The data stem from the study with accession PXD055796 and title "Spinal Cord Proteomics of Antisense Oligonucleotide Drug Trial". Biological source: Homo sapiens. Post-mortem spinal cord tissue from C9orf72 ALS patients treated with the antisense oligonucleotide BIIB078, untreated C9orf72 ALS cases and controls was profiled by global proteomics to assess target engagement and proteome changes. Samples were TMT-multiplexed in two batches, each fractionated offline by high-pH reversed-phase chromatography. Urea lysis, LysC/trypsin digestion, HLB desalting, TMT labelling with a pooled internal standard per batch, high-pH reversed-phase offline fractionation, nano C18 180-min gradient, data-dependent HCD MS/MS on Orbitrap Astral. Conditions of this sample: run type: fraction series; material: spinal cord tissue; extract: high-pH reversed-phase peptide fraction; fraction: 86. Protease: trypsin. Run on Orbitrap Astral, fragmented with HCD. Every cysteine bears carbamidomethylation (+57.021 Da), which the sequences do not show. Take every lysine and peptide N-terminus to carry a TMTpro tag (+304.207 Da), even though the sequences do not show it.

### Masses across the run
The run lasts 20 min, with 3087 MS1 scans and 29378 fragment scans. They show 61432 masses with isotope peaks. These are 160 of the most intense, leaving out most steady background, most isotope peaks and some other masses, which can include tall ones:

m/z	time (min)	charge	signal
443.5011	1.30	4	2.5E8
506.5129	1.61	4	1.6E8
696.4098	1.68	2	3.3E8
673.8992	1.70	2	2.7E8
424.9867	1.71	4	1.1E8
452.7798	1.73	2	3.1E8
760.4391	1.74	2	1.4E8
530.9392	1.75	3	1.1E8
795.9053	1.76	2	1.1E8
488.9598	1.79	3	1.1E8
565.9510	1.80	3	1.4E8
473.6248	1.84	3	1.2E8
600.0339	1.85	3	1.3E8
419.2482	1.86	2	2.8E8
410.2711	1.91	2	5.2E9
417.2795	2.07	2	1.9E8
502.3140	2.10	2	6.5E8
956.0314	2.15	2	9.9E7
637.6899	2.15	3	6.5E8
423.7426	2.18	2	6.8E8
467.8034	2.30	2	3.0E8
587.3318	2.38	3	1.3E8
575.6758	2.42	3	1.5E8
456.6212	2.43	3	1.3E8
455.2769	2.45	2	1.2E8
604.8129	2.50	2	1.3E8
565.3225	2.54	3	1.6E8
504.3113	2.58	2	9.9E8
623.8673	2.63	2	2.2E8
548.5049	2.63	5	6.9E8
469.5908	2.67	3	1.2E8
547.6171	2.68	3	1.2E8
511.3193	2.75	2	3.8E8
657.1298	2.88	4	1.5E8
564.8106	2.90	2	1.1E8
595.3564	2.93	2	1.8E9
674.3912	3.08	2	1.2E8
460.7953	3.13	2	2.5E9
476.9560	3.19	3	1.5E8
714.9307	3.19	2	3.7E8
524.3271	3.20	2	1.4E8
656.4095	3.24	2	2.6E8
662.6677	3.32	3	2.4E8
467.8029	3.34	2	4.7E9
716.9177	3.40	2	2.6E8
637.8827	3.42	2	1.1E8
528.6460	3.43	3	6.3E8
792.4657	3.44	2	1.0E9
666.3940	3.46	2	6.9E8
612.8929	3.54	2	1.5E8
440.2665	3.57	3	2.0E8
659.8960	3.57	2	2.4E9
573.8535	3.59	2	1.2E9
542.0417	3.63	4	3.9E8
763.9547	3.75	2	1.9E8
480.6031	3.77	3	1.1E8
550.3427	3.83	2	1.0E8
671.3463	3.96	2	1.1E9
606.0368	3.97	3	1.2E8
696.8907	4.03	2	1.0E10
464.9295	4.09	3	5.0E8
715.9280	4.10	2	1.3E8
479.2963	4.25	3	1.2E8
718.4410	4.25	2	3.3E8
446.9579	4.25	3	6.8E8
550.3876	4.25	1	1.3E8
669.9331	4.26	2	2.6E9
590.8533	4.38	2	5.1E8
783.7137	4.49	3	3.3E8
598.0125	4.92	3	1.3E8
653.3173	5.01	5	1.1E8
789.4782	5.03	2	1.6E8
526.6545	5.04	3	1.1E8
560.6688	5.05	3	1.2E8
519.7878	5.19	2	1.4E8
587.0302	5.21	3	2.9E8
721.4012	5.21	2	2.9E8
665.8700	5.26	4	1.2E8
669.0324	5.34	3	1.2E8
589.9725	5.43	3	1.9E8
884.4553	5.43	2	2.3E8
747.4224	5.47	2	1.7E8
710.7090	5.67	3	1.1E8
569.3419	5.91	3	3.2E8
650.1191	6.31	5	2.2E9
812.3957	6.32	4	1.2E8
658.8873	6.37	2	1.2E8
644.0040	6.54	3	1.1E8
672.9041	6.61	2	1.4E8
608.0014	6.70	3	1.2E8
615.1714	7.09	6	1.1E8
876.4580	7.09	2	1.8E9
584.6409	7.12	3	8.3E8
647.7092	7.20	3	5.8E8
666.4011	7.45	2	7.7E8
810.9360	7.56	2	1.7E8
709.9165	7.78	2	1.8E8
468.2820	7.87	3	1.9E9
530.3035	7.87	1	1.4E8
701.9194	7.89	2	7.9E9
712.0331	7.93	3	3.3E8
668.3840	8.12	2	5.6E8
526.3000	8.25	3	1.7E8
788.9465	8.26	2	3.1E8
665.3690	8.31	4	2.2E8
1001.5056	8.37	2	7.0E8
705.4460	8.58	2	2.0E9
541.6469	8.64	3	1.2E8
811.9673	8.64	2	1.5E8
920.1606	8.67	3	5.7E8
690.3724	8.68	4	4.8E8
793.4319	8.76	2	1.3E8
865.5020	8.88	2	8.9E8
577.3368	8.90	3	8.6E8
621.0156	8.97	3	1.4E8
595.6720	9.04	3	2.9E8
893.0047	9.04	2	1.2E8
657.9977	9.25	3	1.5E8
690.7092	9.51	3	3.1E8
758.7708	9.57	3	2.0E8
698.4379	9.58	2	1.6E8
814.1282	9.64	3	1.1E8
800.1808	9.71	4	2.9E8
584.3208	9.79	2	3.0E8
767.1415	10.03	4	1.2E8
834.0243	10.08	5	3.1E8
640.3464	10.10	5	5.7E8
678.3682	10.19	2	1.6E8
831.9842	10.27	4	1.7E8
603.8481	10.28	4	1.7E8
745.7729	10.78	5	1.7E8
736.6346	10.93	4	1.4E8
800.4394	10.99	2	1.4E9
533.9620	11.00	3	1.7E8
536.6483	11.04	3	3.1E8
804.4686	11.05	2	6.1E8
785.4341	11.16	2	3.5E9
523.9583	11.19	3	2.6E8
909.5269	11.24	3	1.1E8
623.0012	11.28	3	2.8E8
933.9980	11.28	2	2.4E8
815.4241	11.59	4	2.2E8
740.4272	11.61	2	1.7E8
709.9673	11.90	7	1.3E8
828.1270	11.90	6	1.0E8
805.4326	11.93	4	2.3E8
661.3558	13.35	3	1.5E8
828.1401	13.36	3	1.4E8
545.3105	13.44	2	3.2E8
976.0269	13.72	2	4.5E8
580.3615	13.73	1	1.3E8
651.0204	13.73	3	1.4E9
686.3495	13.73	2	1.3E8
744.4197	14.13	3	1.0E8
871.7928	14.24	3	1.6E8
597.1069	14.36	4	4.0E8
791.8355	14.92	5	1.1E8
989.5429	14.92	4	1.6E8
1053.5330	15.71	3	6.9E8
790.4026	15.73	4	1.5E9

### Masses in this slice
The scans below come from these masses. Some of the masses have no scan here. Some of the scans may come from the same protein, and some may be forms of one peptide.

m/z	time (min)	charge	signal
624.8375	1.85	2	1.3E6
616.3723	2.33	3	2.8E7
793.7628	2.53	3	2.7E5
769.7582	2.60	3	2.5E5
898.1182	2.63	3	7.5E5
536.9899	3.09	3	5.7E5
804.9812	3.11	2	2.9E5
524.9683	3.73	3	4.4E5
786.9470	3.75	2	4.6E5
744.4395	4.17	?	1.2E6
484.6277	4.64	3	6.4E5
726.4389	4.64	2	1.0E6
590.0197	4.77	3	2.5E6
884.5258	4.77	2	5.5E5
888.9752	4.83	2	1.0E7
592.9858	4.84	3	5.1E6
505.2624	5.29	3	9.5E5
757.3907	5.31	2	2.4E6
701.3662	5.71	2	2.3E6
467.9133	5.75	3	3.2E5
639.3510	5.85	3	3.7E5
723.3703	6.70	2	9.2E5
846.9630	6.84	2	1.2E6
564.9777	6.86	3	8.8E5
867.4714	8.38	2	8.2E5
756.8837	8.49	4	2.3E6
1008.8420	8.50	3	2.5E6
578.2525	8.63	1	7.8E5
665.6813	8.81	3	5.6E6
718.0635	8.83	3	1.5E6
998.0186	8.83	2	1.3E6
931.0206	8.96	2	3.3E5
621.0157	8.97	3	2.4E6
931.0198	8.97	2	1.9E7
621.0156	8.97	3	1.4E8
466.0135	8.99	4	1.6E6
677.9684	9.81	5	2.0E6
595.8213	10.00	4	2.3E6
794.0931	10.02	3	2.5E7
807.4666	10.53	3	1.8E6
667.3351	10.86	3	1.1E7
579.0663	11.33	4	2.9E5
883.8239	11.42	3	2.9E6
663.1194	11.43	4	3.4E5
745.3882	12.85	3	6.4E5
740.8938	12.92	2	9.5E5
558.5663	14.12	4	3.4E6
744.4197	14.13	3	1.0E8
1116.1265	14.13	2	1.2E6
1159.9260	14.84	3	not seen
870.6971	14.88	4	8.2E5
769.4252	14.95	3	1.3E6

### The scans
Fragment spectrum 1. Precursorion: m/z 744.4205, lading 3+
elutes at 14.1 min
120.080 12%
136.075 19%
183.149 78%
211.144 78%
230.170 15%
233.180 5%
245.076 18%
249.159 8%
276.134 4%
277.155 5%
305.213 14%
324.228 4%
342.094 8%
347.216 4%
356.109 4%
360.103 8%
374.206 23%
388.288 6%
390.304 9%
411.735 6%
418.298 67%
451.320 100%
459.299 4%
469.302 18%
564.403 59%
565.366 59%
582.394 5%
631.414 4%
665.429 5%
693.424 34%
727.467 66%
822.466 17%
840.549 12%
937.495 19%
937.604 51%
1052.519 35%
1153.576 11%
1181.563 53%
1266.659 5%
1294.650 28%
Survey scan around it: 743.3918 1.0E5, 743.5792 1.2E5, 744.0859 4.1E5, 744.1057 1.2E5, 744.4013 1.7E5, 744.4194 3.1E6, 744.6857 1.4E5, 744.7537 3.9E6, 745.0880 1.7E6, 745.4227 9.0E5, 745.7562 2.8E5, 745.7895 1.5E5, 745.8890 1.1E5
Identified fragments:
451.320: y1 +K
564.403: y2 +L
727.467: y3 +Y
840.549: y4 +L
937.604: y5 +P
469.302: y5^2
418.298: b1 +L
565.366: b2 +F
693.424: b3 +Q
822.466: b4 +E
937.495: b5 +D
1052.519: b6 +D
1181.563: b7 +E
1294.650: b8 +I
390.304: a1
665.429: a3
1266.659: a8
183.149: IP-28 internal
211.144: IP internal
245.076: ED internal
249.159: LY-28 internal
276.134: FQ internal
277.155: LY internal
324.228: IPL internal
342.094: EDD-18 internal
360.103: EDD internal
374.206: PLY internal
120.080: F immonium
136.075: Y immonium
305.213: tag ion
Suggested sequence: LFQEDDEIPLYLK
Certainty: very strong

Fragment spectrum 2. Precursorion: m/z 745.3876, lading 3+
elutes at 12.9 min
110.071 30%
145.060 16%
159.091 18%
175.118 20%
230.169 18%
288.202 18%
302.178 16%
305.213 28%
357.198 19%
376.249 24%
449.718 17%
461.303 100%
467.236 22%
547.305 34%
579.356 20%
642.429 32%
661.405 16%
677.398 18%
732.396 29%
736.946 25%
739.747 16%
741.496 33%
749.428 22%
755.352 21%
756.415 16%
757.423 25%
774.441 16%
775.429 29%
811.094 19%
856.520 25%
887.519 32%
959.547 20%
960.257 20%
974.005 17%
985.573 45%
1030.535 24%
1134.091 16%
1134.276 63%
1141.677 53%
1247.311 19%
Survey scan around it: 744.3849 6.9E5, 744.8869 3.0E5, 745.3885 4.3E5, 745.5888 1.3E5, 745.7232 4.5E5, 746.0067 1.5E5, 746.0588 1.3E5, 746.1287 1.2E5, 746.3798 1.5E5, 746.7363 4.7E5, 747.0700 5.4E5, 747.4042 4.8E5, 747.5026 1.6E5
Identified fragments:
175.118: y1 +R
288.202: y2 +L
642.429: y5 +LQL
741.496: y6 +V
856.520: y7 +D
985.573: y8 +E
376.249: b1 +A
547.305: b3 +GN
732.396: b5 +GQ
305.213: tag ion
Suggested sequence: AGNGQNSCGVEDVLQLLR
Certainty: very strong

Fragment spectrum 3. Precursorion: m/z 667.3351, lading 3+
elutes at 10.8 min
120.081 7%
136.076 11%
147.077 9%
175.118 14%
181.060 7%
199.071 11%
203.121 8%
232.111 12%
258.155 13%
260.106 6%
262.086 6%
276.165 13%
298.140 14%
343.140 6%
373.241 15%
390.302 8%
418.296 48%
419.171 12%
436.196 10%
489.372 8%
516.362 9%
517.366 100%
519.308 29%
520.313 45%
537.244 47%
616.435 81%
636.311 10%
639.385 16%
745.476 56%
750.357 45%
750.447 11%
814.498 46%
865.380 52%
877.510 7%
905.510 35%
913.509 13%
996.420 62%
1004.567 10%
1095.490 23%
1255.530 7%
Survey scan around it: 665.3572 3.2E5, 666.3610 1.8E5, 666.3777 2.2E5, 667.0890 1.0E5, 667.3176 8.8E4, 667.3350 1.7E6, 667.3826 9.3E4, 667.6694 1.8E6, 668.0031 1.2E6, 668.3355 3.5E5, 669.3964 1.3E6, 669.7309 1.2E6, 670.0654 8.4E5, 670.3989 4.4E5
Identified fragments:
175.118: y1 +R
276.165: y2 +T
436.196: y3 +C
537.244: y4 +T
636.311: y5 +V
750.357: y6 +N
865.380: y7 +N(deam)
996.420: y8 +M
1095.490: y9 +V
1255.530: y10 +C
418.296: b1 +L
517.366: b2 +V
616.435: b3 +V
745.476: b4 +E
905.510: b5 +C
1004.567: b6 +V
258.155: y2-18
419.171: y3-17
390.302: a1
489.372: a2
877.510: a5
232.111: CV-28 internal
260.106: CV internal
262.086: TC internal
Suggested sequence: LVVECVMN(deam)NVTCTR
Certainty: very strong

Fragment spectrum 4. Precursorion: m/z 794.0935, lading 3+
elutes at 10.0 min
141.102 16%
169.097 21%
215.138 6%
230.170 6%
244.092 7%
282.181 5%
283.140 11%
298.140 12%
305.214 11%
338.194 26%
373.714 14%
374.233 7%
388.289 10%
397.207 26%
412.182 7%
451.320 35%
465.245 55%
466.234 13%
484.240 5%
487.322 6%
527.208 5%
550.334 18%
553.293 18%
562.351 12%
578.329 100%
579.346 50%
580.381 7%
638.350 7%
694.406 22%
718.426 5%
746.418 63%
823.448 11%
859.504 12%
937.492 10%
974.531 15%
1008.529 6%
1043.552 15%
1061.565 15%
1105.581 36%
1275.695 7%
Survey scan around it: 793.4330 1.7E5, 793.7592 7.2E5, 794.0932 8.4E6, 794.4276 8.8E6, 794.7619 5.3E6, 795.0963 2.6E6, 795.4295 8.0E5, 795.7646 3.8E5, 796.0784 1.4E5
Identified fragments:
451.320: y1 +K
694.406: y3 +DQ
823.448: y4 +E
937.492: y5 +N
1008.529: y6 +A
1105.581: y7 +P
553.293: y7^2
465.245: b1 +C
578.329: b2 +I
746.418: b4 +PA
859.504: b5 +L
974.531: b6 +D
1061.565: b7 +S
1275.695: b9 +LT
562.351: y2-17
1043.552: b7-18
550.334: a2
718.426: a4
141.102: PA-28 internal
169.097: PA internal
215.138: LT internal
244.092: NE internal
282.181: IPA internal
283.140: PAN internal
397.207: PALD internal
412.182: PANE internal
484.240: PALDS internal
527.208: PANED internal
305.214: tag ion
Suggested sequence: CIPALDSLTPANEDQK
Certainty: very strong

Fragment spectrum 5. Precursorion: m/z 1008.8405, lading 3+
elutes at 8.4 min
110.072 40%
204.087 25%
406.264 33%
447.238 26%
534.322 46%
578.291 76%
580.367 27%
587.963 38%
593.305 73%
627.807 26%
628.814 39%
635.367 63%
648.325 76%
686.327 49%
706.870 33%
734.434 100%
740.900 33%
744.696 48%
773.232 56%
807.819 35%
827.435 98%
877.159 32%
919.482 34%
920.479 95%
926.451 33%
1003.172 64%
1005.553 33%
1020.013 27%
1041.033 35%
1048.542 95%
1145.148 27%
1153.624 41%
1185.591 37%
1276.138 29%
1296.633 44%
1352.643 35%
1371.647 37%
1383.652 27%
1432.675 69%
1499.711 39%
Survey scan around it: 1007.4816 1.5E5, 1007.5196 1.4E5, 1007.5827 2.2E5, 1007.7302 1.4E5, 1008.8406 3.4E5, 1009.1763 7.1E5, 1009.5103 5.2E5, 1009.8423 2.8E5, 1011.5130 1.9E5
Identified fragments:
920.479: y5
1048.542: y6 +Q
1185.591: y7 +H
593.305: y7^2
706.870: y9^2 +VQ
827.435: y12^2 +GAL
406.264: b1 +T
534.322: b2 +Q
635.367: b3 +T
734.434: b4 +V
1371.647: b9
1499.711: b11 +GA
1296.633: y8-17
648.325: y8-18^2
926.451: y14-18^2
1003.172: parent-17^3
110.072: H immonium
Suggested sequence: TQTVCNFTDGALVQHQEWD(-h2o)GK
Certainty: weak
Close rivals: TQTVCNFTDGALVQHQE(-h2o)WDGK [very weak]
These differ only in where the modification sits.

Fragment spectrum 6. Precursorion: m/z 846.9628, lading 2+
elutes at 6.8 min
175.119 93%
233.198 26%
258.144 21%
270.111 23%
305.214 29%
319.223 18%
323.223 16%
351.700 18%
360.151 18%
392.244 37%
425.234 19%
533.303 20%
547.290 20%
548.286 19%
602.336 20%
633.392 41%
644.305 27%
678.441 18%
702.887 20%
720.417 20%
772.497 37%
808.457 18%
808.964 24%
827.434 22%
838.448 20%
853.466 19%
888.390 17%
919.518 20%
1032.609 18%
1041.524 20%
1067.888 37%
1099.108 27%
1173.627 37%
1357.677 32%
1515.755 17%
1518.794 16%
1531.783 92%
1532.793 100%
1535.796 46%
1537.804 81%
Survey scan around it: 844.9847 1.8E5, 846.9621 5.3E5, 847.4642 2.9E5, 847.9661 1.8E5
Identified fragments:
175.119: y1 +R
547.290: y5
1173.627: y11
392.244: b1 +S
633.392: b3 +QL
720.417: b4 +S
919.518: b6 +QA
1032.609: b7 +L
1518.794: b12
360.151: y3-17
644.305: y6-17
827.434: y8-18
838.448: parent-17^2
258.144: GLS internal
305.214: tag ion
Suggested sequence: SQLSQALNGLSDR
Certainty: very strong

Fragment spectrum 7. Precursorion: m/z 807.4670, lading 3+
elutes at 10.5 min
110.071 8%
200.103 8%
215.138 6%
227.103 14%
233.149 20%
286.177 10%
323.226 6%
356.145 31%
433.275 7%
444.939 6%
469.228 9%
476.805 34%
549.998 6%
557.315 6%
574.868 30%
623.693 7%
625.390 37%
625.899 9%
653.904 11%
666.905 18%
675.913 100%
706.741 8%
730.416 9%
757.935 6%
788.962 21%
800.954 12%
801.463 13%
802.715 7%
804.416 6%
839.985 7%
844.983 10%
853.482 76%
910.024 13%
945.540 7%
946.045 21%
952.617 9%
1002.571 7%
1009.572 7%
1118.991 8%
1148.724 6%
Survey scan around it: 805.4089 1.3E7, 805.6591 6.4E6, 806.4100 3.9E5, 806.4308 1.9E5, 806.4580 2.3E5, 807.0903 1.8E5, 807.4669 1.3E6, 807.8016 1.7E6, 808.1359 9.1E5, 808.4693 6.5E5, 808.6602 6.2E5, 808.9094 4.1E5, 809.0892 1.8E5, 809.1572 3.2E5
Identified fragments:
233.149: y2 +TI
433.275: b1 +Q
476.805: b3^2 +SK
1148.724: b5 +PV
574.868: b5^2
625.390: b6^2 +T
675.913: b7^2 +T
788.962: b9^2 +PE
853.482: b10^2 +E
910.024: b11^2 +I
945.540: b12^2 +A
1009.572: b13^2 +Q
215.138: y2-18
286.177: y3-18
666.905: b7-18^2
801.463: parent-18^3
200.103: AQ internal
227.103: PE internal
356.145: PEE internal
469.228: PEEI internal
Suggested sequence: QSKPVTTPEEIAQVATI
Certainty: very strong

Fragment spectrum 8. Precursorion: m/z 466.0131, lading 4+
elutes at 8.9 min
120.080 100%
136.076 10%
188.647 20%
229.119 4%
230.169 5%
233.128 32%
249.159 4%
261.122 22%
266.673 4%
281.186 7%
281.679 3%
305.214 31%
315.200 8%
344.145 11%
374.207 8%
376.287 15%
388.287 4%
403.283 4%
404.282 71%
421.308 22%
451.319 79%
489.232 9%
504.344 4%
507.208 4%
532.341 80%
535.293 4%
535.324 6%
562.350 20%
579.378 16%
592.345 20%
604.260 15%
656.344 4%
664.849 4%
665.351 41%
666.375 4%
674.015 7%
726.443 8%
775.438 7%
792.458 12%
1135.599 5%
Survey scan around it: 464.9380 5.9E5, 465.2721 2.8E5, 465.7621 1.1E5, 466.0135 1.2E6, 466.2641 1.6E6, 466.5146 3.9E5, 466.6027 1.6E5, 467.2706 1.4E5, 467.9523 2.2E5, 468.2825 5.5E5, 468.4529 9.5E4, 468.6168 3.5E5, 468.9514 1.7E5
Identified fragments:
451.319: y1 +K
579.378: y2 +Q
726.443: y3 +F
535.293: y6^2 +LDD
665.351: y8^2 +PY
404.282: b1 +V
532.341: b2 +Q
792.458: b4 +PY
1135.599: b7 +LDD
562.350: y2-17
281.679: y2-17^2
656.344: y8-18^2
775.438: b4-17
376.287: a1
504.344: a2
229.119: LD internal
233.128: PY-28 internal
261.122: PY internal
344.145: LDD internal
374.207: PYL internal
489.232: PYLD internal
507.208: YLDD internal
604.260: PYLDD internal
120.080: F immonium
136.076: Y immonium
305.214: tag ion
Suggested sequence: VQPYLDDFQK
Certainty: very strong

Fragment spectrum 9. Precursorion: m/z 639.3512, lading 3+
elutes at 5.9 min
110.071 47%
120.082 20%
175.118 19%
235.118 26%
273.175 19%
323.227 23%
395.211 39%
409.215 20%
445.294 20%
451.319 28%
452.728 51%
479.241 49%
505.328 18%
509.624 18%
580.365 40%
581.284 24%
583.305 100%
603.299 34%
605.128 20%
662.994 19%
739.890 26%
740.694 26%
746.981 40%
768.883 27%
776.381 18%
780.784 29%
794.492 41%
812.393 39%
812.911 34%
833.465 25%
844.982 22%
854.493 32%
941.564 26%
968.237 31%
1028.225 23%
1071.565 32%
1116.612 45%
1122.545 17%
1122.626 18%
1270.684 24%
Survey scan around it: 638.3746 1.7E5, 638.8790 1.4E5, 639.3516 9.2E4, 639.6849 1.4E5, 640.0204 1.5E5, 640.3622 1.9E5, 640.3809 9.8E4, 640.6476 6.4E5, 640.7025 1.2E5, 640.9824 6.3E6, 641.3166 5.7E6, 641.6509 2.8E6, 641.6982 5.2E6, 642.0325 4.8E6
Identified fragments:
451.319: y1 +K
580.365: y2 +E
794.492: y4 +TL
941.564: y5 +F
583.305: b2 +DY
409.215: b4^2 +PH
452.728: b5^2 +S
1122.545: b7 +AF
739.890: y10-18^2
479.241: b6-18^2
603.299: b8-18^2
235.118: PH internal
110.071: H immonium
120.082: F immonium
Suggested sequence: DYPHSAFTLEK
Certainty: very strong

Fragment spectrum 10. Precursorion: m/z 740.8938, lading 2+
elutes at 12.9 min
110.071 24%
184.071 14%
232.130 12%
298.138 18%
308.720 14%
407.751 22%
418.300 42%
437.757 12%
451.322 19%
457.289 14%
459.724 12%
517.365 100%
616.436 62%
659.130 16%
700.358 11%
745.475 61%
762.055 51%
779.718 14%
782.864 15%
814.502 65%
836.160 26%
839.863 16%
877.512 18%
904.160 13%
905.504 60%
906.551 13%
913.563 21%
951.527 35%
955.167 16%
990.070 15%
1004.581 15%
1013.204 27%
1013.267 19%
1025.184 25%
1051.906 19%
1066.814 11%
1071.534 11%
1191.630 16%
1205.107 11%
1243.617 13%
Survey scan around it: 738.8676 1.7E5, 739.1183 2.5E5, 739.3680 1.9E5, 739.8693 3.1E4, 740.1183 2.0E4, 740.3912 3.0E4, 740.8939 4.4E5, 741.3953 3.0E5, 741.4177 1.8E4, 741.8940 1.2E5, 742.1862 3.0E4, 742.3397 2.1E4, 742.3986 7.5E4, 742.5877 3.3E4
Compared with scan 3, this peptide measures about 519.21 Da lighter. Shared peaks include scan 3's b1, b2, b3, b4, b5 and b6.
Identified fragments:
232.130: y2 +NV
418.300: b1 +L
517.365: b2 +V
616.436: b3 +V
745.475: b4 +E
905.504: b5 +C
1004.581: b6 +V
877.512: a5
Suggested sequence: LVVECVMNNV
Certainty: very strong

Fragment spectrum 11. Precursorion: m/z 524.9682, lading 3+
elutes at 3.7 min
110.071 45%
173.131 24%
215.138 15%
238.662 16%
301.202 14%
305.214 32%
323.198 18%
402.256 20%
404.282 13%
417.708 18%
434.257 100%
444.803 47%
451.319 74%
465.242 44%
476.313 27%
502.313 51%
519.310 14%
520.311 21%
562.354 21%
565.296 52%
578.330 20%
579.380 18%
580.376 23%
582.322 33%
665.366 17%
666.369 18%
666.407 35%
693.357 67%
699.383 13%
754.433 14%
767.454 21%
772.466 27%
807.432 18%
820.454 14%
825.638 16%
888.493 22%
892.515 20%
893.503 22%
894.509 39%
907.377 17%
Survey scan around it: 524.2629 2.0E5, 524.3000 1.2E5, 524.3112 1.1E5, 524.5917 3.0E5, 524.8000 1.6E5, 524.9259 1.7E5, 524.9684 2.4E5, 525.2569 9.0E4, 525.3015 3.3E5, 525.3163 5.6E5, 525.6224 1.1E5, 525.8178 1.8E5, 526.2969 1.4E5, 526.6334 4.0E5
Identified fragments:
451.319: y1 +K
579.380: y2 +Q
666.407: y3 +S
767.454: y4 +T
434.257: b1 +E
565.296: b2 +M
693.357: b3 +Q
562.354: y2-17
665.366: a3
305.214: tag ion
Suggested sequence: EMQLTSQK
Certainty: very strong

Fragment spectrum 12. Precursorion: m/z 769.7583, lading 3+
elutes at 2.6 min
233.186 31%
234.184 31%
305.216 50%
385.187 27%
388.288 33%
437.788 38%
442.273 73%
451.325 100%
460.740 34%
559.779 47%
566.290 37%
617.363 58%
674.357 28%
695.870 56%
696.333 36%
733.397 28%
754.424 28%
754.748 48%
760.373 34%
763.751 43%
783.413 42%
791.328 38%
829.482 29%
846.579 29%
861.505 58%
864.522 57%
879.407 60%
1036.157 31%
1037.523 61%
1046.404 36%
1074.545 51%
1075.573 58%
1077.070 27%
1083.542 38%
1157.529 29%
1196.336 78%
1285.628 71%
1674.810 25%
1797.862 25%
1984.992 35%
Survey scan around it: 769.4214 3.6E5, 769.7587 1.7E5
Identified fragments:
451.325: y1 +K
829.482: y4 +SYQ
1285.628: y8
442.273: b1 +H
437.788: b2^2 +K
617.363: b5^2 +FPD
846.579: a2
763.751: parent-17^3
305.216: tag ion
Suggested sequence: HKFPDEDSYQK picked at isotope +1
Certainty: very strong

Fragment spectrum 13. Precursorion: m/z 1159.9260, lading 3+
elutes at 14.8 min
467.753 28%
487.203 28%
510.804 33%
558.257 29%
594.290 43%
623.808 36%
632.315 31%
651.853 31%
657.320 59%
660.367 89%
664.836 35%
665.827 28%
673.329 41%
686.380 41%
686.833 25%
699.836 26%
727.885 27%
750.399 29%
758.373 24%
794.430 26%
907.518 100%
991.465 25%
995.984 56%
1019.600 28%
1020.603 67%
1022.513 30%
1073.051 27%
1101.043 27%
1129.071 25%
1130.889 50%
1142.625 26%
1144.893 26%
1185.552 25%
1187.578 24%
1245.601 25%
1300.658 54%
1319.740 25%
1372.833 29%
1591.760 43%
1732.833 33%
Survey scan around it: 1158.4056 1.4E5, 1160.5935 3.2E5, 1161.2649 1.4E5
Identified fragments:
1187.578: y9
594.290: y9^2
1300.658: y10 +I
1732.833: y14
794.430: b5
907.518: b6 +L
1020.603: b7 +L
1319.740: b10 +ANN
1185.552: y20-17^2
Suggested sequence: FLDGGLLANNPTLDAMTEIHEYNQDLIR
Certainty: strong

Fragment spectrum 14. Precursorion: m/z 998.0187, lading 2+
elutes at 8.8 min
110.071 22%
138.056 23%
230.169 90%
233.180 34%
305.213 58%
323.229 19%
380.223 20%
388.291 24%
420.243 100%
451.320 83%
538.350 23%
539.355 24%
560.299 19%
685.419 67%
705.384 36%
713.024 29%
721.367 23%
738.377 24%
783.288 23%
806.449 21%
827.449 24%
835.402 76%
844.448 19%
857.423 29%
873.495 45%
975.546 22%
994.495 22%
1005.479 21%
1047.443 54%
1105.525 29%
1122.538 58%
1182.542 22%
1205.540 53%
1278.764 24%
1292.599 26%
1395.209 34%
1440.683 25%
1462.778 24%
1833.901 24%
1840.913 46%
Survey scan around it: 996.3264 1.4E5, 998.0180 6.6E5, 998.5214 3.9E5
Identified fragments:
451.320: y1 +K
538.350: y2 +S
685.419: y3 +F
873.495: y5 +ST
420.243: b1 +D
835.402: b4 +NWD
1122.538: b7 +SVT
1105.525: b7-17
1292.599: b9-18
305.213: tag ion
Suggested sequence: DNWDSVTSTFSK
Certainty: very strong

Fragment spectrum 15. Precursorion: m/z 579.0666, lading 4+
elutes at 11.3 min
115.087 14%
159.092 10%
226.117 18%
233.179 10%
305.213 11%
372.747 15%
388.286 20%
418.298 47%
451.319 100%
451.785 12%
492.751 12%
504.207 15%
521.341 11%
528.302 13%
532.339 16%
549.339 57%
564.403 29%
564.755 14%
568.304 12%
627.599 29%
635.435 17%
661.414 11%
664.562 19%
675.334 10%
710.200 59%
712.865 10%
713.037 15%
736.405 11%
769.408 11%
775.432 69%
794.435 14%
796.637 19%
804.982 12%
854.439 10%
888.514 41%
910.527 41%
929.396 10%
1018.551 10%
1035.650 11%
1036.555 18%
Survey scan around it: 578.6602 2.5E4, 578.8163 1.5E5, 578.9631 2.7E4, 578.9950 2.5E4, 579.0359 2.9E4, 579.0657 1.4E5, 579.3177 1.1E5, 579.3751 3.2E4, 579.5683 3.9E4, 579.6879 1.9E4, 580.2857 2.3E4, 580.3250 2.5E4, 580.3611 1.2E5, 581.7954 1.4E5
Identified fragments: -
Suggested sequence: unidentified

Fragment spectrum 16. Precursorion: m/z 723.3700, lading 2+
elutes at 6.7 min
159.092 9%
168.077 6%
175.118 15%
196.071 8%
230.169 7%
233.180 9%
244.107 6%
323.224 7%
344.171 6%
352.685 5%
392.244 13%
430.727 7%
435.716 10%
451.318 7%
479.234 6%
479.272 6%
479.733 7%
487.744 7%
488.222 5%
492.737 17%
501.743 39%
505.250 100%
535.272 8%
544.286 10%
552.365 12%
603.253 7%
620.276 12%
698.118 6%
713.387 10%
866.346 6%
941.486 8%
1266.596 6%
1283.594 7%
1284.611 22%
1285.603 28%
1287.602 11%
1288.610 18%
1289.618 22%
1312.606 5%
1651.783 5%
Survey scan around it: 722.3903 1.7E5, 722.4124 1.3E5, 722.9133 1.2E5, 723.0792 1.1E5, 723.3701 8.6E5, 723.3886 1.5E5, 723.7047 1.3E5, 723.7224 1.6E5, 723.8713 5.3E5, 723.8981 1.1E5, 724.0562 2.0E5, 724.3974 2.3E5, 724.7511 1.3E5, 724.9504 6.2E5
Identified fragments:
175.118: y1 +R
505.250: y4 +SGW
620.276: y5 +D
392.244: b1 +S
479.272: b2 +S
941.486: b6
344.171: y2-17
488.222: y4-17
603.253: y5-17
159.092: W immonium
Suggested sequence: SSSFLDSGWR
Certainty: very strong

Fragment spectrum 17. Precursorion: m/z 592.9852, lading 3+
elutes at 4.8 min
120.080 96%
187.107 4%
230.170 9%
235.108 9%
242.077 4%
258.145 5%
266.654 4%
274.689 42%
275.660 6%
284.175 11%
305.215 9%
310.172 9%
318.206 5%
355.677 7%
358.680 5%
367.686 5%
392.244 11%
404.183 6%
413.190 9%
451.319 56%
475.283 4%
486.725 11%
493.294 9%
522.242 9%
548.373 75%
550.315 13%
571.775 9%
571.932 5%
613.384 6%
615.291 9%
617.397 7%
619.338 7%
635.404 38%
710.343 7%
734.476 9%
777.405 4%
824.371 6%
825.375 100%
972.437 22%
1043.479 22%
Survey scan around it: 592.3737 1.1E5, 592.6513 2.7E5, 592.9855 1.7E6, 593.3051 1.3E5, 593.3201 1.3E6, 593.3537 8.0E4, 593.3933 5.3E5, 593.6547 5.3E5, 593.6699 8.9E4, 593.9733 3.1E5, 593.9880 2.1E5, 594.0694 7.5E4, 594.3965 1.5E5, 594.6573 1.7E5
Identified fragments:
451.319: y1 +K
548.373: y2 +P
274.689: y2^2
635.404: y3 +S
318.206: y3^2
734.476: y4 +V
392.244: b1 +S
493.294: b2 +T
550.315: b3 +G
710.343: b4 +C
825.375: b5 +D
972.437: b6 +F
1043.479: b7 +A
617.397: y3-18
475.283: b2-18
187.107: VS internal
258.145: AVS internal
120.080: F immonium
305.215: tag ion
Suggested sequence: STGCDFAVSPK
Certainty: very strong

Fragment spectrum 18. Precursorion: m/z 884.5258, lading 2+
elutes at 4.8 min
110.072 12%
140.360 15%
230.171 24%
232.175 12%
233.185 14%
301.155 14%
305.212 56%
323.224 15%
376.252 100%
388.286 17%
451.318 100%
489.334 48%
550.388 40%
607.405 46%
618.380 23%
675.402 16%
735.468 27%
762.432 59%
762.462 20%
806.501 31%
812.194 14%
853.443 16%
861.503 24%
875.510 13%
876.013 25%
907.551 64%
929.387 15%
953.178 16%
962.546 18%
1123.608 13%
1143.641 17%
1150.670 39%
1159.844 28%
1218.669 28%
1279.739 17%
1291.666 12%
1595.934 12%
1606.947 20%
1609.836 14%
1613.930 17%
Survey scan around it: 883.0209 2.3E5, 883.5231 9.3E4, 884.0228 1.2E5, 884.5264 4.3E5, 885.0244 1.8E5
Identified fragments:
451.318: y1 +K
550.388: y2 +V
607.405: y3 +G
735.468: y4 +Q
806.501: y5 +A
907.551: y6 +T
1150.670: y9 +GSV
1279.739: y10 +E
376.252: b1 +A
489.334: b2 +I
618.380: b3 +E
675.402: b4 +G
762.432: b5 +S
861.503: b6 +V
962.546: b7 +T
1218.669: b10 +AQG
1143.641: b9-18
875.510: parent-18^2
876.013: parent-17^2
305.212: tag ion
Suggested sequence: AIEGSVTAQGVK
Certainty: very strong

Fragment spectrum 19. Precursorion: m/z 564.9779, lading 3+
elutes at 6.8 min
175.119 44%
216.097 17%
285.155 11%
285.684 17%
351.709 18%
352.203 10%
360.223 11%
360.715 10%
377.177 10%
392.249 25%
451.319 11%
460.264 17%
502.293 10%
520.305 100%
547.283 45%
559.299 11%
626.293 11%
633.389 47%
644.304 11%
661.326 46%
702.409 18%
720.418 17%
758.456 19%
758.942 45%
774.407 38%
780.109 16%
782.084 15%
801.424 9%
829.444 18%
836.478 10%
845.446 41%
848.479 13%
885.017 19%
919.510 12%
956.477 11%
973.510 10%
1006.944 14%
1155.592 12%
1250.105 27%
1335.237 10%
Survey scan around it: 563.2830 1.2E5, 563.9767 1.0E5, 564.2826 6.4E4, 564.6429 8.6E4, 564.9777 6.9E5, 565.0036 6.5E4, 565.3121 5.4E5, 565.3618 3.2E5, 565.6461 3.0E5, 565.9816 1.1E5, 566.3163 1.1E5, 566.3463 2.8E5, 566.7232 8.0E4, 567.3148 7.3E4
The same neutral mass as scan 6, in a different charge state and at about the same time. Shared peaks include that scan's b1, b3, b4, b6, y1 and y5.
Identified fragments:
175.119: y1 +R
377.177: y3 +SD
547.283: y5 +GL
661.326: y6 +N
774.407: y7 +L
845.446: y8 +A
973.510: y9 +Q
392.249: b1 +S
520.305: b2 +Q
633.389: b3 +L
720.418: b4 +S
848.479: b5 +Q
919.510: b6 +A
644.304: y6-17
956.477: y9-17
502.293: b2-18
702.409: b4-18
559.299: parent-17^3
216.097: SQ internal
285.155: LNG internal
Suggested sequence: SQLSQALNGLSDR
Certainty: very strong

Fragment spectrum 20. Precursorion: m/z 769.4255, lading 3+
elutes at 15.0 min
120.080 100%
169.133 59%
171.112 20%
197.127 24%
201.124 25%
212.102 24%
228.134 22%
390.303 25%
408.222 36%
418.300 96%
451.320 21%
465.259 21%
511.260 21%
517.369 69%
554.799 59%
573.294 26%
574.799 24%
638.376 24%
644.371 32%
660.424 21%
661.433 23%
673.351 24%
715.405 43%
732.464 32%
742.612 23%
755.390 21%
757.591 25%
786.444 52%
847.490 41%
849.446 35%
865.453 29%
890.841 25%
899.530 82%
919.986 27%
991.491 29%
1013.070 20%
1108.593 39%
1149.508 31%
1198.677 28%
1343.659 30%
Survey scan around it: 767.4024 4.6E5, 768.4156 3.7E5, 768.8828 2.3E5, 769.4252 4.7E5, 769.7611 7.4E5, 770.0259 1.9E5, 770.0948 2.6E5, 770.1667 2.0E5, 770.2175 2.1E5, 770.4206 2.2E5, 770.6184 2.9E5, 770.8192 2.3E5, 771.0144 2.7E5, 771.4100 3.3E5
Identified fragments:
644.371: y6
715.405: y7 +A
786.444: y8 +A
899.530: y9 +L
1198.677: y12 +GLE
418.300: b1 +L
517.369: b2 +V
732.464: b4 +SQ
847.490: b5 +D
1108.593: b7 +NF
390.303: a1
171.112: GL internal
120.080: F immonium
Suggested sequence: LVSQDNFGLELAAVEAAVR
Certainty: very strong

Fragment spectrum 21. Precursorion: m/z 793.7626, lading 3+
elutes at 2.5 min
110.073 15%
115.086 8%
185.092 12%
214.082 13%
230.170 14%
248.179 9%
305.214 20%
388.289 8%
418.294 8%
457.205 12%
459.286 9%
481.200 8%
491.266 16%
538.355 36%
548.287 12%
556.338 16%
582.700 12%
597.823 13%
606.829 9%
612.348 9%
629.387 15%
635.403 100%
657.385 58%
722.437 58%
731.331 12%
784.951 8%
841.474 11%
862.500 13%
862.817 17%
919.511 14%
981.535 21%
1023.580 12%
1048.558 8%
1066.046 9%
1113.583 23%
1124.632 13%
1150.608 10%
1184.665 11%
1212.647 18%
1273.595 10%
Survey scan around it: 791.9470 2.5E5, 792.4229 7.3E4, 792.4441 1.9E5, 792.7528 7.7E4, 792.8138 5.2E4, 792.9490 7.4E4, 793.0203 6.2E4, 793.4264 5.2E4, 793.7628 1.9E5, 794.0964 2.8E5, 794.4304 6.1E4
Identified fragments:
538.355: y2 +SK
635.403: y3 +P
722.437: y4 +S
1023.580: y7 +SGR(cit)
459.286: b2 +PG
556.338: b3 +P
657.385: b4 +T
841.474: b6 +PS
1113.583: b9 +GTN
1212.647: b10 +V
862.500: y5-17
919.511: y6-17
1150.608: y9-17
981.535: b8-18
185.092: PS internal
457.205: PSGTN internal
305.214: tag ion
Suggested sequence: PGPTPSGTNVGSSGR(cit)SPSK
Certainty: strong

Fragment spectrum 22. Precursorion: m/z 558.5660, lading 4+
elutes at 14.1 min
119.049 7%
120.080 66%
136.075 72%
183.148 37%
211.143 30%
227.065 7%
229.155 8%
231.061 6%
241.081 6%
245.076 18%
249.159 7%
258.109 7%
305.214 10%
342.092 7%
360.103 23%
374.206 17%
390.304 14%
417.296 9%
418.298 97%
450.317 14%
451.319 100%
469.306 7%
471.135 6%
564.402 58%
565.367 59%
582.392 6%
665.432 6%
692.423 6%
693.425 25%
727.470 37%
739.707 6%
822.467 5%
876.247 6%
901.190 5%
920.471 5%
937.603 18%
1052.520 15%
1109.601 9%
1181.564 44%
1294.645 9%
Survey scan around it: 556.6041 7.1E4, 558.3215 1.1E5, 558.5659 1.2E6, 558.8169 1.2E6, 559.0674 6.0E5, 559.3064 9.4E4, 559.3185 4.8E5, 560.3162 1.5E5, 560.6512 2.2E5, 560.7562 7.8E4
The same neutral mass as scan 1, in a different charge state and at about the same time. Recurring here: that scan's b6, b7, b8, y1, y2, y3, y5 and y5^2.
Identified fragments:
451.319: y1 +K
564.402: y2 +L
727.470: y3 +Y
937.603: y5 +PL
469.306: y5^2
418.298: b1 +L
565.367: b2 +F
693.425: b3 +Q
822.467: b4 +E
1052.520: b6 +DD
1181.564: b7 +E
1294.645: b8 +I
920.471: b5-17
390.304: a1
665.432: a3
183.148: IP-28 internal
211.143: IP internal
227.065: ED-18 internal
231.061: DD internal
245.076: ED internal
258.109: QE internal
342.092: EDD-18 internal
360.103: EDD internal
374.206: PLY internal
120.080: F immonium
136.075: Y immonium
305.214: tag ion
Suggested sequence: LFQEDDEIPLYLK
Certainty: very strong

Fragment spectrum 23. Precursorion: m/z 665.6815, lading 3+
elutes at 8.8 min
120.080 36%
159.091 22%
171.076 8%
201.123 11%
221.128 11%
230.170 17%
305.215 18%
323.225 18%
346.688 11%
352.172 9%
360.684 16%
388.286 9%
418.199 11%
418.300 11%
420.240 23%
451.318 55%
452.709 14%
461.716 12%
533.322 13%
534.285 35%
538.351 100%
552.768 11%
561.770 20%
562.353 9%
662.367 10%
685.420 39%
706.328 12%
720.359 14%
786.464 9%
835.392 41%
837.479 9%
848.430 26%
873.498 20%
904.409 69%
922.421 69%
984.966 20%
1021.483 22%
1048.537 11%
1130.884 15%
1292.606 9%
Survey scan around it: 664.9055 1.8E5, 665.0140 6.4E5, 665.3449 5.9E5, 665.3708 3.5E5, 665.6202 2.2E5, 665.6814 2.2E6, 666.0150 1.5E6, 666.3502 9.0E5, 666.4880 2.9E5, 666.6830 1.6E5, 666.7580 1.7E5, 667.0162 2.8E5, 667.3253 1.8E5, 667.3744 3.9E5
Same neutral mass as scan 14, at another charge and at about the same time. Recurring here: that scan's b1, b4, y1, y2, y3 and y5.
Identified fragments:
451.318: y1 +K
538.351: y2 +S
685.420: y3 +F
786.464: y4 +T
873.498: y5 +S
420.240: b1 +D
534.285: b2 +N
720.359: b3 +W
835.392: b4 +D
922.421: b5 +S
1021.483: b6 +V
904.409: b5-18
1292.606: b9-18
201.123: VT internal
120.080: F immonium
159.091: W immonium
305.215: tag ion
Suggested sequence: DNWDSVTSTFSK
Certainty: very strong

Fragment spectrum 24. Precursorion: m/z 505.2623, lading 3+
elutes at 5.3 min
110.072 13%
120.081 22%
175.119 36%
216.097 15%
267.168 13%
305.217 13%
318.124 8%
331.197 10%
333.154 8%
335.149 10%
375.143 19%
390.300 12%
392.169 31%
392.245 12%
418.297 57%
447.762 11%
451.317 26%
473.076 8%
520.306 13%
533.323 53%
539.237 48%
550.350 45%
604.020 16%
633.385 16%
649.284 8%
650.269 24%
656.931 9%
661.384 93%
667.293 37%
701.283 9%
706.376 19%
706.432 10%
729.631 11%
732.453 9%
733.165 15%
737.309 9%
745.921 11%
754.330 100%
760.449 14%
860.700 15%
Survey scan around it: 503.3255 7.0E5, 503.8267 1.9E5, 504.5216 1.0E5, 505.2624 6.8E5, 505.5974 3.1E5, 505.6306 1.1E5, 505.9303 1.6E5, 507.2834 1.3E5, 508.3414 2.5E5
Identified fragments:
175.119: y1 +R
335.149: y2 +C
392.169: y3 +G
539.237: y4 +F
667.293: y5 +Q
754.330: y6 +S
418.297: b1 +L
533.323: b2 +D
661.384: b3 +Q
760.449: b4 +V
318.124: y2-17
375.143: y3-17
650.269: y5-17
737.309: y6-17
390.300: a1
633.385: a3
732.453: a4
216.097: SQ internal
333.154: QFG internal
120.081: F immonium
Suggested sequence: LDQVSQFGCR
Certainty: very strong

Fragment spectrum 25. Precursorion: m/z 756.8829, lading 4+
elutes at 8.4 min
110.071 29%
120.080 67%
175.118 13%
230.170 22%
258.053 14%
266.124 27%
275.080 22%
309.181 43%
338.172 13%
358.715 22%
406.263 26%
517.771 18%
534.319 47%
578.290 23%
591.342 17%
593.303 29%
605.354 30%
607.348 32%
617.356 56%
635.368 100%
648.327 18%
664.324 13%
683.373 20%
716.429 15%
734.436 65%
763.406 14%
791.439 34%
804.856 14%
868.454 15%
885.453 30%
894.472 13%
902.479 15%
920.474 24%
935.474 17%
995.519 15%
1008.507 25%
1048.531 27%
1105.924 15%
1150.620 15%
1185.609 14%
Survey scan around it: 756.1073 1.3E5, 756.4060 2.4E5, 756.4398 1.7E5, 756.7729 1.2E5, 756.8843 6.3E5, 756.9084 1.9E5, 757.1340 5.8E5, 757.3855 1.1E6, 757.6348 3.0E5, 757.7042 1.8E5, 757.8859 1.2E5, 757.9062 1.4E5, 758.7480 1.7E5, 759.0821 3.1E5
Identified fragments:
605.354: y3 +D(-h2o)GK
791.439: y4 +W
920.474: y5 +E
1048.531: y6 +Q
1185.609: y7 +H
593.303: y7^2
763.406: y10^2 +LVQ
935.474: y14^2
406.263: b1 +T
534.319: b2 +Q
635.368: b3 +T
734.436: b4 +V
894.472: b5 +C
1008.507: b6 +N
902.479: y5-18
648.327: y8-18^2
617.356: b3-18
716.429: b4-18
266.124: QH internal
275.080: CN internal
110.071: H immonium
120.080: F immonium
Suggested sequence: TQTVCNFTDGALVQHQEWD(-h2o)GK
Certainty: strong

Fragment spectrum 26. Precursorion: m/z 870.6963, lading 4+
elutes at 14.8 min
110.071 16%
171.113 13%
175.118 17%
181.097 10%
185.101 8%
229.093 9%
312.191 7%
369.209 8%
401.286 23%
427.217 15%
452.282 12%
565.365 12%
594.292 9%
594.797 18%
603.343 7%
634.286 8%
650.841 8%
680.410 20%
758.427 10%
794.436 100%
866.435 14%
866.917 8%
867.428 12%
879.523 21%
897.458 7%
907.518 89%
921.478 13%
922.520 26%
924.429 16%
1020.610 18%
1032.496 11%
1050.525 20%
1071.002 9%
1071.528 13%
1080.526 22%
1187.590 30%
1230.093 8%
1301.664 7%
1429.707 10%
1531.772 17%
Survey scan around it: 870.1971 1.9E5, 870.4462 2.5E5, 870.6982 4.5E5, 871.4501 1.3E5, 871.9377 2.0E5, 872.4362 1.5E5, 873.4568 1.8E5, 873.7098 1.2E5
Identified fragments:
175.118: y1 +R
401.286: y3 +LI
758.427: y6 +NQD
921.478: y7 +Y
1050.525: y8 +E
1187.590: y9 +H
594.292: y9^2
650.841: y10^2 +I
1429.707: y11 +E
866.917: y14^2 +AMT
924.429: y15^2 +D
452.282: b1 +F
565.365: b2 +L
794.436: b5 +DGG
907.518: b6 +L
1020.610: b7 +L
1032.496: y8-18
1071.002: y18-18^2
1071.528: y18-17^2
879.523: a6
171.113: GL internal
229.093: NN internal
312.191: PTL internal
427.217: PTLD internal
110.071: H immonium
594.797: y9^2 13C
Suggested sequence: FLDGGLLANNPTLDAMTEIHEYNQDLIR picked at isotope +2
Certainty: strong

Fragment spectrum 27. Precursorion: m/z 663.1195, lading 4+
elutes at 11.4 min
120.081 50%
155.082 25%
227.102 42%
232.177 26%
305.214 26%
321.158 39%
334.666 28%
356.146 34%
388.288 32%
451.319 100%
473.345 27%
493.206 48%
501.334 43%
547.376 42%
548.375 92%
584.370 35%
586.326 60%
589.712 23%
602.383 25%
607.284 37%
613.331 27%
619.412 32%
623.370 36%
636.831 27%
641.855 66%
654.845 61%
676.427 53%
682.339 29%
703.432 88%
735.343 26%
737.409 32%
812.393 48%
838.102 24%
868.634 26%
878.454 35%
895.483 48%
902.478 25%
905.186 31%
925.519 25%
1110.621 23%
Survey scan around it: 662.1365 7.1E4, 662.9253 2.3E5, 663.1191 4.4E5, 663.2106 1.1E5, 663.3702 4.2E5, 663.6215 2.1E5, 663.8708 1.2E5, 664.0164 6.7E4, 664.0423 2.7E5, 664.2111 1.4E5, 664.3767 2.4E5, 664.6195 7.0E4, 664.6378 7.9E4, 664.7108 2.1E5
Identified fragments:
451.319: y1 +K
623.370: y3 +GD
737.409: y4 +N
895.483: y6 +SA
501.334: b2 +PV
602.383: b3 +T
703.432: b4 +T
878.454: y6-17
584.370: b3-18
473.345: a2
356.146: PEE internal
305.214: tag ion
Suggested sequence: PVTTPEEIAQVATISANGDK
Certainty: strong

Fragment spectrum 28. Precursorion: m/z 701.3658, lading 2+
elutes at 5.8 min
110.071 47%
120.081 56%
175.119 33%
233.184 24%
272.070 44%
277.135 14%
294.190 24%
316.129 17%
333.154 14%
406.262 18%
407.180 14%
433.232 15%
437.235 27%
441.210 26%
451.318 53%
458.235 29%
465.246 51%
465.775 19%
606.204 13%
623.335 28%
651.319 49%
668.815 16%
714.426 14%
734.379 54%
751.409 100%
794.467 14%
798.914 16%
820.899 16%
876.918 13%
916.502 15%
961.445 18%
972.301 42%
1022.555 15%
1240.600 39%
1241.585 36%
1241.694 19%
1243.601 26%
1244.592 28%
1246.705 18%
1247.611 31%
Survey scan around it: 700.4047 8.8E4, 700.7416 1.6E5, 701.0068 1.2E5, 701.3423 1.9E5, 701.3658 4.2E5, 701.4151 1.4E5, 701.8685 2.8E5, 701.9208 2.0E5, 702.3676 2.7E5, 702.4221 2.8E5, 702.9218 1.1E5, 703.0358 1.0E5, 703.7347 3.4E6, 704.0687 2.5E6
Identified fragments:
175.119: y1 +R
458.235: y4 +PGE
751.409: y7 +PPV
465.246: b1 +C
651.319: b2 +W
441.210: y4-17
734.379: y7-17
623.335: a2
Suggested sequence: CWPPVPGER
Certainty: very strong

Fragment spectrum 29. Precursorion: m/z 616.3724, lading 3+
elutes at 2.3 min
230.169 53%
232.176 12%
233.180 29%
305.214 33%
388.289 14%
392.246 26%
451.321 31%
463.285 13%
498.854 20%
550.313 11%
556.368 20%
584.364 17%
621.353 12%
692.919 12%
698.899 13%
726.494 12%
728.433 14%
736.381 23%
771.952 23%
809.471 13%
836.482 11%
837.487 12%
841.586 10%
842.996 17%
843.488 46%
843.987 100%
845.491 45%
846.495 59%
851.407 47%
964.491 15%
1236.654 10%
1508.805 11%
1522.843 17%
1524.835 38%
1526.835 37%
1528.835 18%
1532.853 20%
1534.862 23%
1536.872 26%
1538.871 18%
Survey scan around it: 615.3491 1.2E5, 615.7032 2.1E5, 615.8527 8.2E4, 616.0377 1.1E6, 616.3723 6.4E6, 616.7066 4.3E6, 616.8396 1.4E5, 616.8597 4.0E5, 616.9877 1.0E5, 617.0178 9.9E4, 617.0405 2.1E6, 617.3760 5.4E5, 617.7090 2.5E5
Identified fragments:
451.321: y1 +K
498.854: y3^2 +IK
556.368: y4^2 +D
692.919: y7^2 +SAD
728.433: y8^2 +A
392.246: b1 +S
463.285: b2 +A
550.313: b3 +S
621.353: b4 +A
736.381: b5 +D
851.407: b6 +D
964.491: b7 +I
698.899: b8^2 +K
305.214: tag ion
Suggested sequence: SASADDIKK
Certainty: very strong

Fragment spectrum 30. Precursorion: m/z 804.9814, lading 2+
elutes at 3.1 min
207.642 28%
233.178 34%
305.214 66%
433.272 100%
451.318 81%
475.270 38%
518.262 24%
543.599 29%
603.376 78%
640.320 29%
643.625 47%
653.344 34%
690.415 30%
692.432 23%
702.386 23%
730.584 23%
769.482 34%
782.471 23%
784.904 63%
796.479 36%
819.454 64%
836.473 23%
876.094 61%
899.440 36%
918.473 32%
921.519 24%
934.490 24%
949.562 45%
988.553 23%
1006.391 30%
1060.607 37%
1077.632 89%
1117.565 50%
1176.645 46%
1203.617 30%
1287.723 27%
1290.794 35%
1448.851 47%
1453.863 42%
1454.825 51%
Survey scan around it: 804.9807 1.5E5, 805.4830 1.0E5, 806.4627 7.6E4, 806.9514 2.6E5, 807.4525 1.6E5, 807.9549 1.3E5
Identified fragments:
451.318: y1 +K
836.473: y4 +QQE
949.562: y5 +L
433.272: b1 +Q
603.376: b3 +VA
690.415: y3-18
819.454: y4-17
305.214: tag ion
Suggested sequence: QVAGLQQEK
Certainty: very strong

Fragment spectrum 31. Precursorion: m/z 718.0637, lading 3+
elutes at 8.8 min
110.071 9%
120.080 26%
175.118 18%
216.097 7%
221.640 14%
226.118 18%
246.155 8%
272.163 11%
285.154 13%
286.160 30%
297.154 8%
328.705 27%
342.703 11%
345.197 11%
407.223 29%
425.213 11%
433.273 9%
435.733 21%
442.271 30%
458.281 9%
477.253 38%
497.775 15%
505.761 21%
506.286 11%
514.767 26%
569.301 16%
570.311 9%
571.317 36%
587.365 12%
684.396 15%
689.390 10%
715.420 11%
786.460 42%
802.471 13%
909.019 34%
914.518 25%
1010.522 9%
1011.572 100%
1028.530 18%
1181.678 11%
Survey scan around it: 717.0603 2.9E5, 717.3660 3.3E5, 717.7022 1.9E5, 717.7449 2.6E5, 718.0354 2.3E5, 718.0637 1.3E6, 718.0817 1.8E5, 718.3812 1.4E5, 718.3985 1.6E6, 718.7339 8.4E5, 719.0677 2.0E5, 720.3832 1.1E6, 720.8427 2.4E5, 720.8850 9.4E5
Identified fragments:
175.118: y1 +R
587.365: y4 +LLW
715.420: y5 +Q
786.460: y6 +A
914.518: y7 +Q
1011.572: y8 +P
506.286: y8^2
1181.678: y10 +GL
442.271: b1 +H
221.640: b1^2
571.317: b2 +E
286.160: b2^2
684.396: b3 +I
342.703: b3^2
407.223: b4^2 +E
435.733: b5^2 +G
1028.530: b7 +TG
514.767: b7^2
497.775: y8-17^2
477.253: b6-18^2
1010.522: b7-18
505.761: b7-18^2
216.097: GTG internal
226.118: PQ internal
297.154: PQA internal
425.213: PQAQ internal
110.071: H immonium
Suggested sequence: HEIEGTGLPQAQLLWR
Certainty: very strong

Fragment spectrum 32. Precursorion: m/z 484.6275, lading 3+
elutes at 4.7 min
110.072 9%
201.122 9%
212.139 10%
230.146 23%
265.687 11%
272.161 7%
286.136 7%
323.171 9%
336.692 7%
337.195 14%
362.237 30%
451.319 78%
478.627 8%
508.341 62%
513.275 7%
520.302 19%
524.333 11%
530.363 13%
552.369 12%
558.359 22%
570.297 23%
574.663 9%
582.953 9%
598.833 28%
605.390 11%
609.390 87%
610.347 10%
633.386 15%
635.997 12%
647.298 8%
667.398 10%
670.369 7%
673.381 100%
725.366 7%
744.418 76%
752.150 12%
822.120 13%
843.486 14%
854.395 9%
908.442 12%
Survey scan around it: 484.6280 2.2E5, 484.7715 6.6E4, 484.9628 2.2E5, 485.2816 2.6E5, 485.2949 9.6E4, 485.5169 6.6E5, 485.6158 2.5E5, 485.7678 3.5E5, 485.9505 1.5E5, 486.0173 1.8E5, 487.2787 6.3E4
Identified fragments:
451.319: y1 +K
508.341: y2 +G
609.390: y3 +T
362.237: b1 +G
558.359: b3 +PV
673.381: b4 +D
744.418: b5 +A
843.486: b6 +V
530.363: a3
478.627: parent-18^3
201.122: VT internal
272.161: AVT internal
Suggested sequence: GPVDAVTGK
Certainty: very strong

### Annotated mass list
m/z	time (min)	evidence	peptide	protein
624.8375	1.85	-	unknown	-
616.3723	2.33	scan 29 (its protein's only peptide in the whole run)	SASADDIKK	DNAJB2 (rests on one peptide)
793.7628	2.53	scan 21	PGPTPSGTNVGSSGR(cit)SPSK	SEC61B
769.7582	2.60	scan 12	HKFPDEDSYQK picked at isotope +1	PACS1
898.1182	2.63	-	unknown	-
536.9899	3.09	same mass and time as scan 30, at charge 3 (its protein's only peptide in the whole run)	QVAGLQQEK	FYCO1 (rests on one peptide)
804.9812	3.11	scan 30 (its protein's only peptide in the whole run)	QVAGLQQEK	FYCO1 (rests on one peptide)
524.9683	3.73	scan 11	EMQLTSQK	CIT
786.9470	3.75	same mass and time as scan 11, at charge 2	EMQLTSQK	CIT
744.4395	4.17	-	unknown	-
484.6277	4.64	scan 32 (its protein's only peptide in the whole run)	GPVDAVTGK	PLXNB3 (rests on one peptide)
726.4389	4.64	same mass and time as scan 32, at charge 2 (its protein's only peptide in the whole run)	GPVDAVTGK	PLXNB3 (rests on one peptide)
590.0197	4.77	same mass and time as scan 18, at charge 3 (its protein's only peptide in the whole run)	AIEGSVTAQGVK	CLCN2 (rests on one peptide)
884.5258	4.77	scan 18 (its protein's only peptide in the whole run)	AIEGSVTAQGVK	CLCN2 (rests on one peptide)
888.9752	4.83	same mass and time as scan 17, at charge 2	STGCDFAVSPK	OXCT1
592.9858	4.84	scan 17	STGCDFAVSPK	OXCT1
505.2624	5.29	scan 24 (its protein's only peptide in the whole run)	LDQVSQFGCR	OGA (rests on one peptide)
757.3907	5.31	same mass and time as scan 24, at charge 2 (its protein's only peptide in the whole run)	LDQVSQFGCR	OGA (rests on one peptide)
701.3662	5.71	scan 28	CWPPVPGER	GGT5
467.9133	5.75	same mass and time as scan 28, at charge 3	CWPPVPGER	GGT5
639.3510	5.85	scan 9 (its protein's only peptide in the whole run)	DYPHSAFTLEK	NAB1 (rests on one peptide)
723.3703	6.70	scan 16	SSSFLDSGWR	PACS1
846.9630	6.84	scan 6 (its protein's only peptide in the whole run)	SQLSQALNGLSDR	TRIM9 (rests on one peptide)
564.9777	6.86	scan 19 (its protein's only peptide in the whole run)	SQLSQALNGLSDR	TRIM9 (rests on one peptide)
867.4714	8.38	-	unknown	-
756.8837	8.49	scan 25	TQTVCNFTDGALVQHQEWD(-h2o)GK	FABP5 (or a close relative)
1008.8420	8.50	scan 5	TQTVCNFTDGALVQHQEWD(-h2o)GK (site uncertain)	FABP5 (or a close relative)
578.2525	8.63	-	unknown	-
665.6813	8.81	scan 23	DNWDSVTSTFSK	APOA1
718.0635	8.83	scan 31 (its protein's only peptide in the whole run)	HEIEGTGLPQAQLLWR	NIBAN2 (rests on one peptide)
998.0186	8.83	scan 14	DNWDSVTSTFSK	APOA1
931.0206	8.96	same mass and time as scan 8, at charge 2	VQPYLDDFQK	APOA1
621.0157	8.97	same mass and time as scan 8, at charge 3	VQPYLDDFQK	APOA1
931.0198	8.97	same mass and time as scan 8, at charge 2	VQPYLDDFQK	APOA1
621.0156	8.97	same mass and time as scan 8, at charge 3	VQPYLDDFQK	APOA1
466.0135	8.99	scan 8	VQPYLDDFQK	APOA1
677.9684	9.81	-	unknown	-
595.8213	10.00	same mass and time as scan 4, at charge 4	CIPALDSLTPANEDQK	HSPD1
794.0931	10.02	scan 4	CIPALDSLTPANEDQK	HSPD1
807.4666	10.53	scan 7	QSKPVTTPEEIAQVATI	HSPD1
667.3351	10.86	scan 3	LVVECVMN(deam)NVTCTR	FABP5
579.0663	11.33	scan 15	unknown	-
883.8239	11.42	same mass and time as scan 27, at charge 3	PVTTPEEIAQVATISANGDK	HSPD1
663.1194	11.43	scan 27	PVTTPEEIAQVATISANGDK	HSPD1
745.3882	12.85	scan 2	AGNGQNSCGVEDVLQLLR	HECTD1
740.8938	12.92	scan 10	LVVECVMNNV	FABP5
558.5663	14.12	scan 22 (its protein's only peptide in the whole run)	LFQEDDEIPLYLK	COX7A2 (rests on one peptide)
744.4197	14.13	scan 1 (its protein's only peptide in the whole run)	LFQEDDEIPLYLK	COX7A2 (rests on one peptide)
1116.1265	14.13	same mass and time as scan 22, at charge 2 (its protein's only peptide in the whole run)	LFQEDDEIPLYLK	COX7A2 (rests on one peptide)
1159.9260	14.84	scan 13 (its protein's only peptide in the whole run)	FLDGGLLANNPTLDAMTEIHEYNQDLIR	PLA2G6 (rests on one peptide)
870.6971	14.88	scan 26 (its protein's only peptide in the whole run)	FLDGGLLANNPTLDAMTEIHEYNQDLIR picked at isotope +2	PLA2G6 (rests on one peptide)
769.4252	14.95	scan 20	LVSQDNFGLELAAVEAAVR	SPTBN2

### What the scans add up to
- Scans 3, 5, 10 and 25: 3 peptides of Fatty acid-binding protein 5 (FABP5, Q01469). These scans cover residues 83-103 and 116-129 of its 135 residues. 1 of the peptides could also come from a close relative.
- Scans 4, 7 and 27: 3 peptides of 60 kDa heat shock protein, mitochondrial (HSPD1, P10809). These scans cover residues 158-180 and 447-462 of its 573 residues.
- Scans 8, 14 and 23: 2 peptides of Apolipoprotein A-I (APOA1, P02647). These scans cover residues 72-83 and 121-130 of its 267 residues.
- Scans 12 and 16: 2 peptides of Phosphofurin acidic cluster sorting protein 1 (PACS1, Q6VY07). These scans cover residues 681-690 and 734-744 of its 963 residues.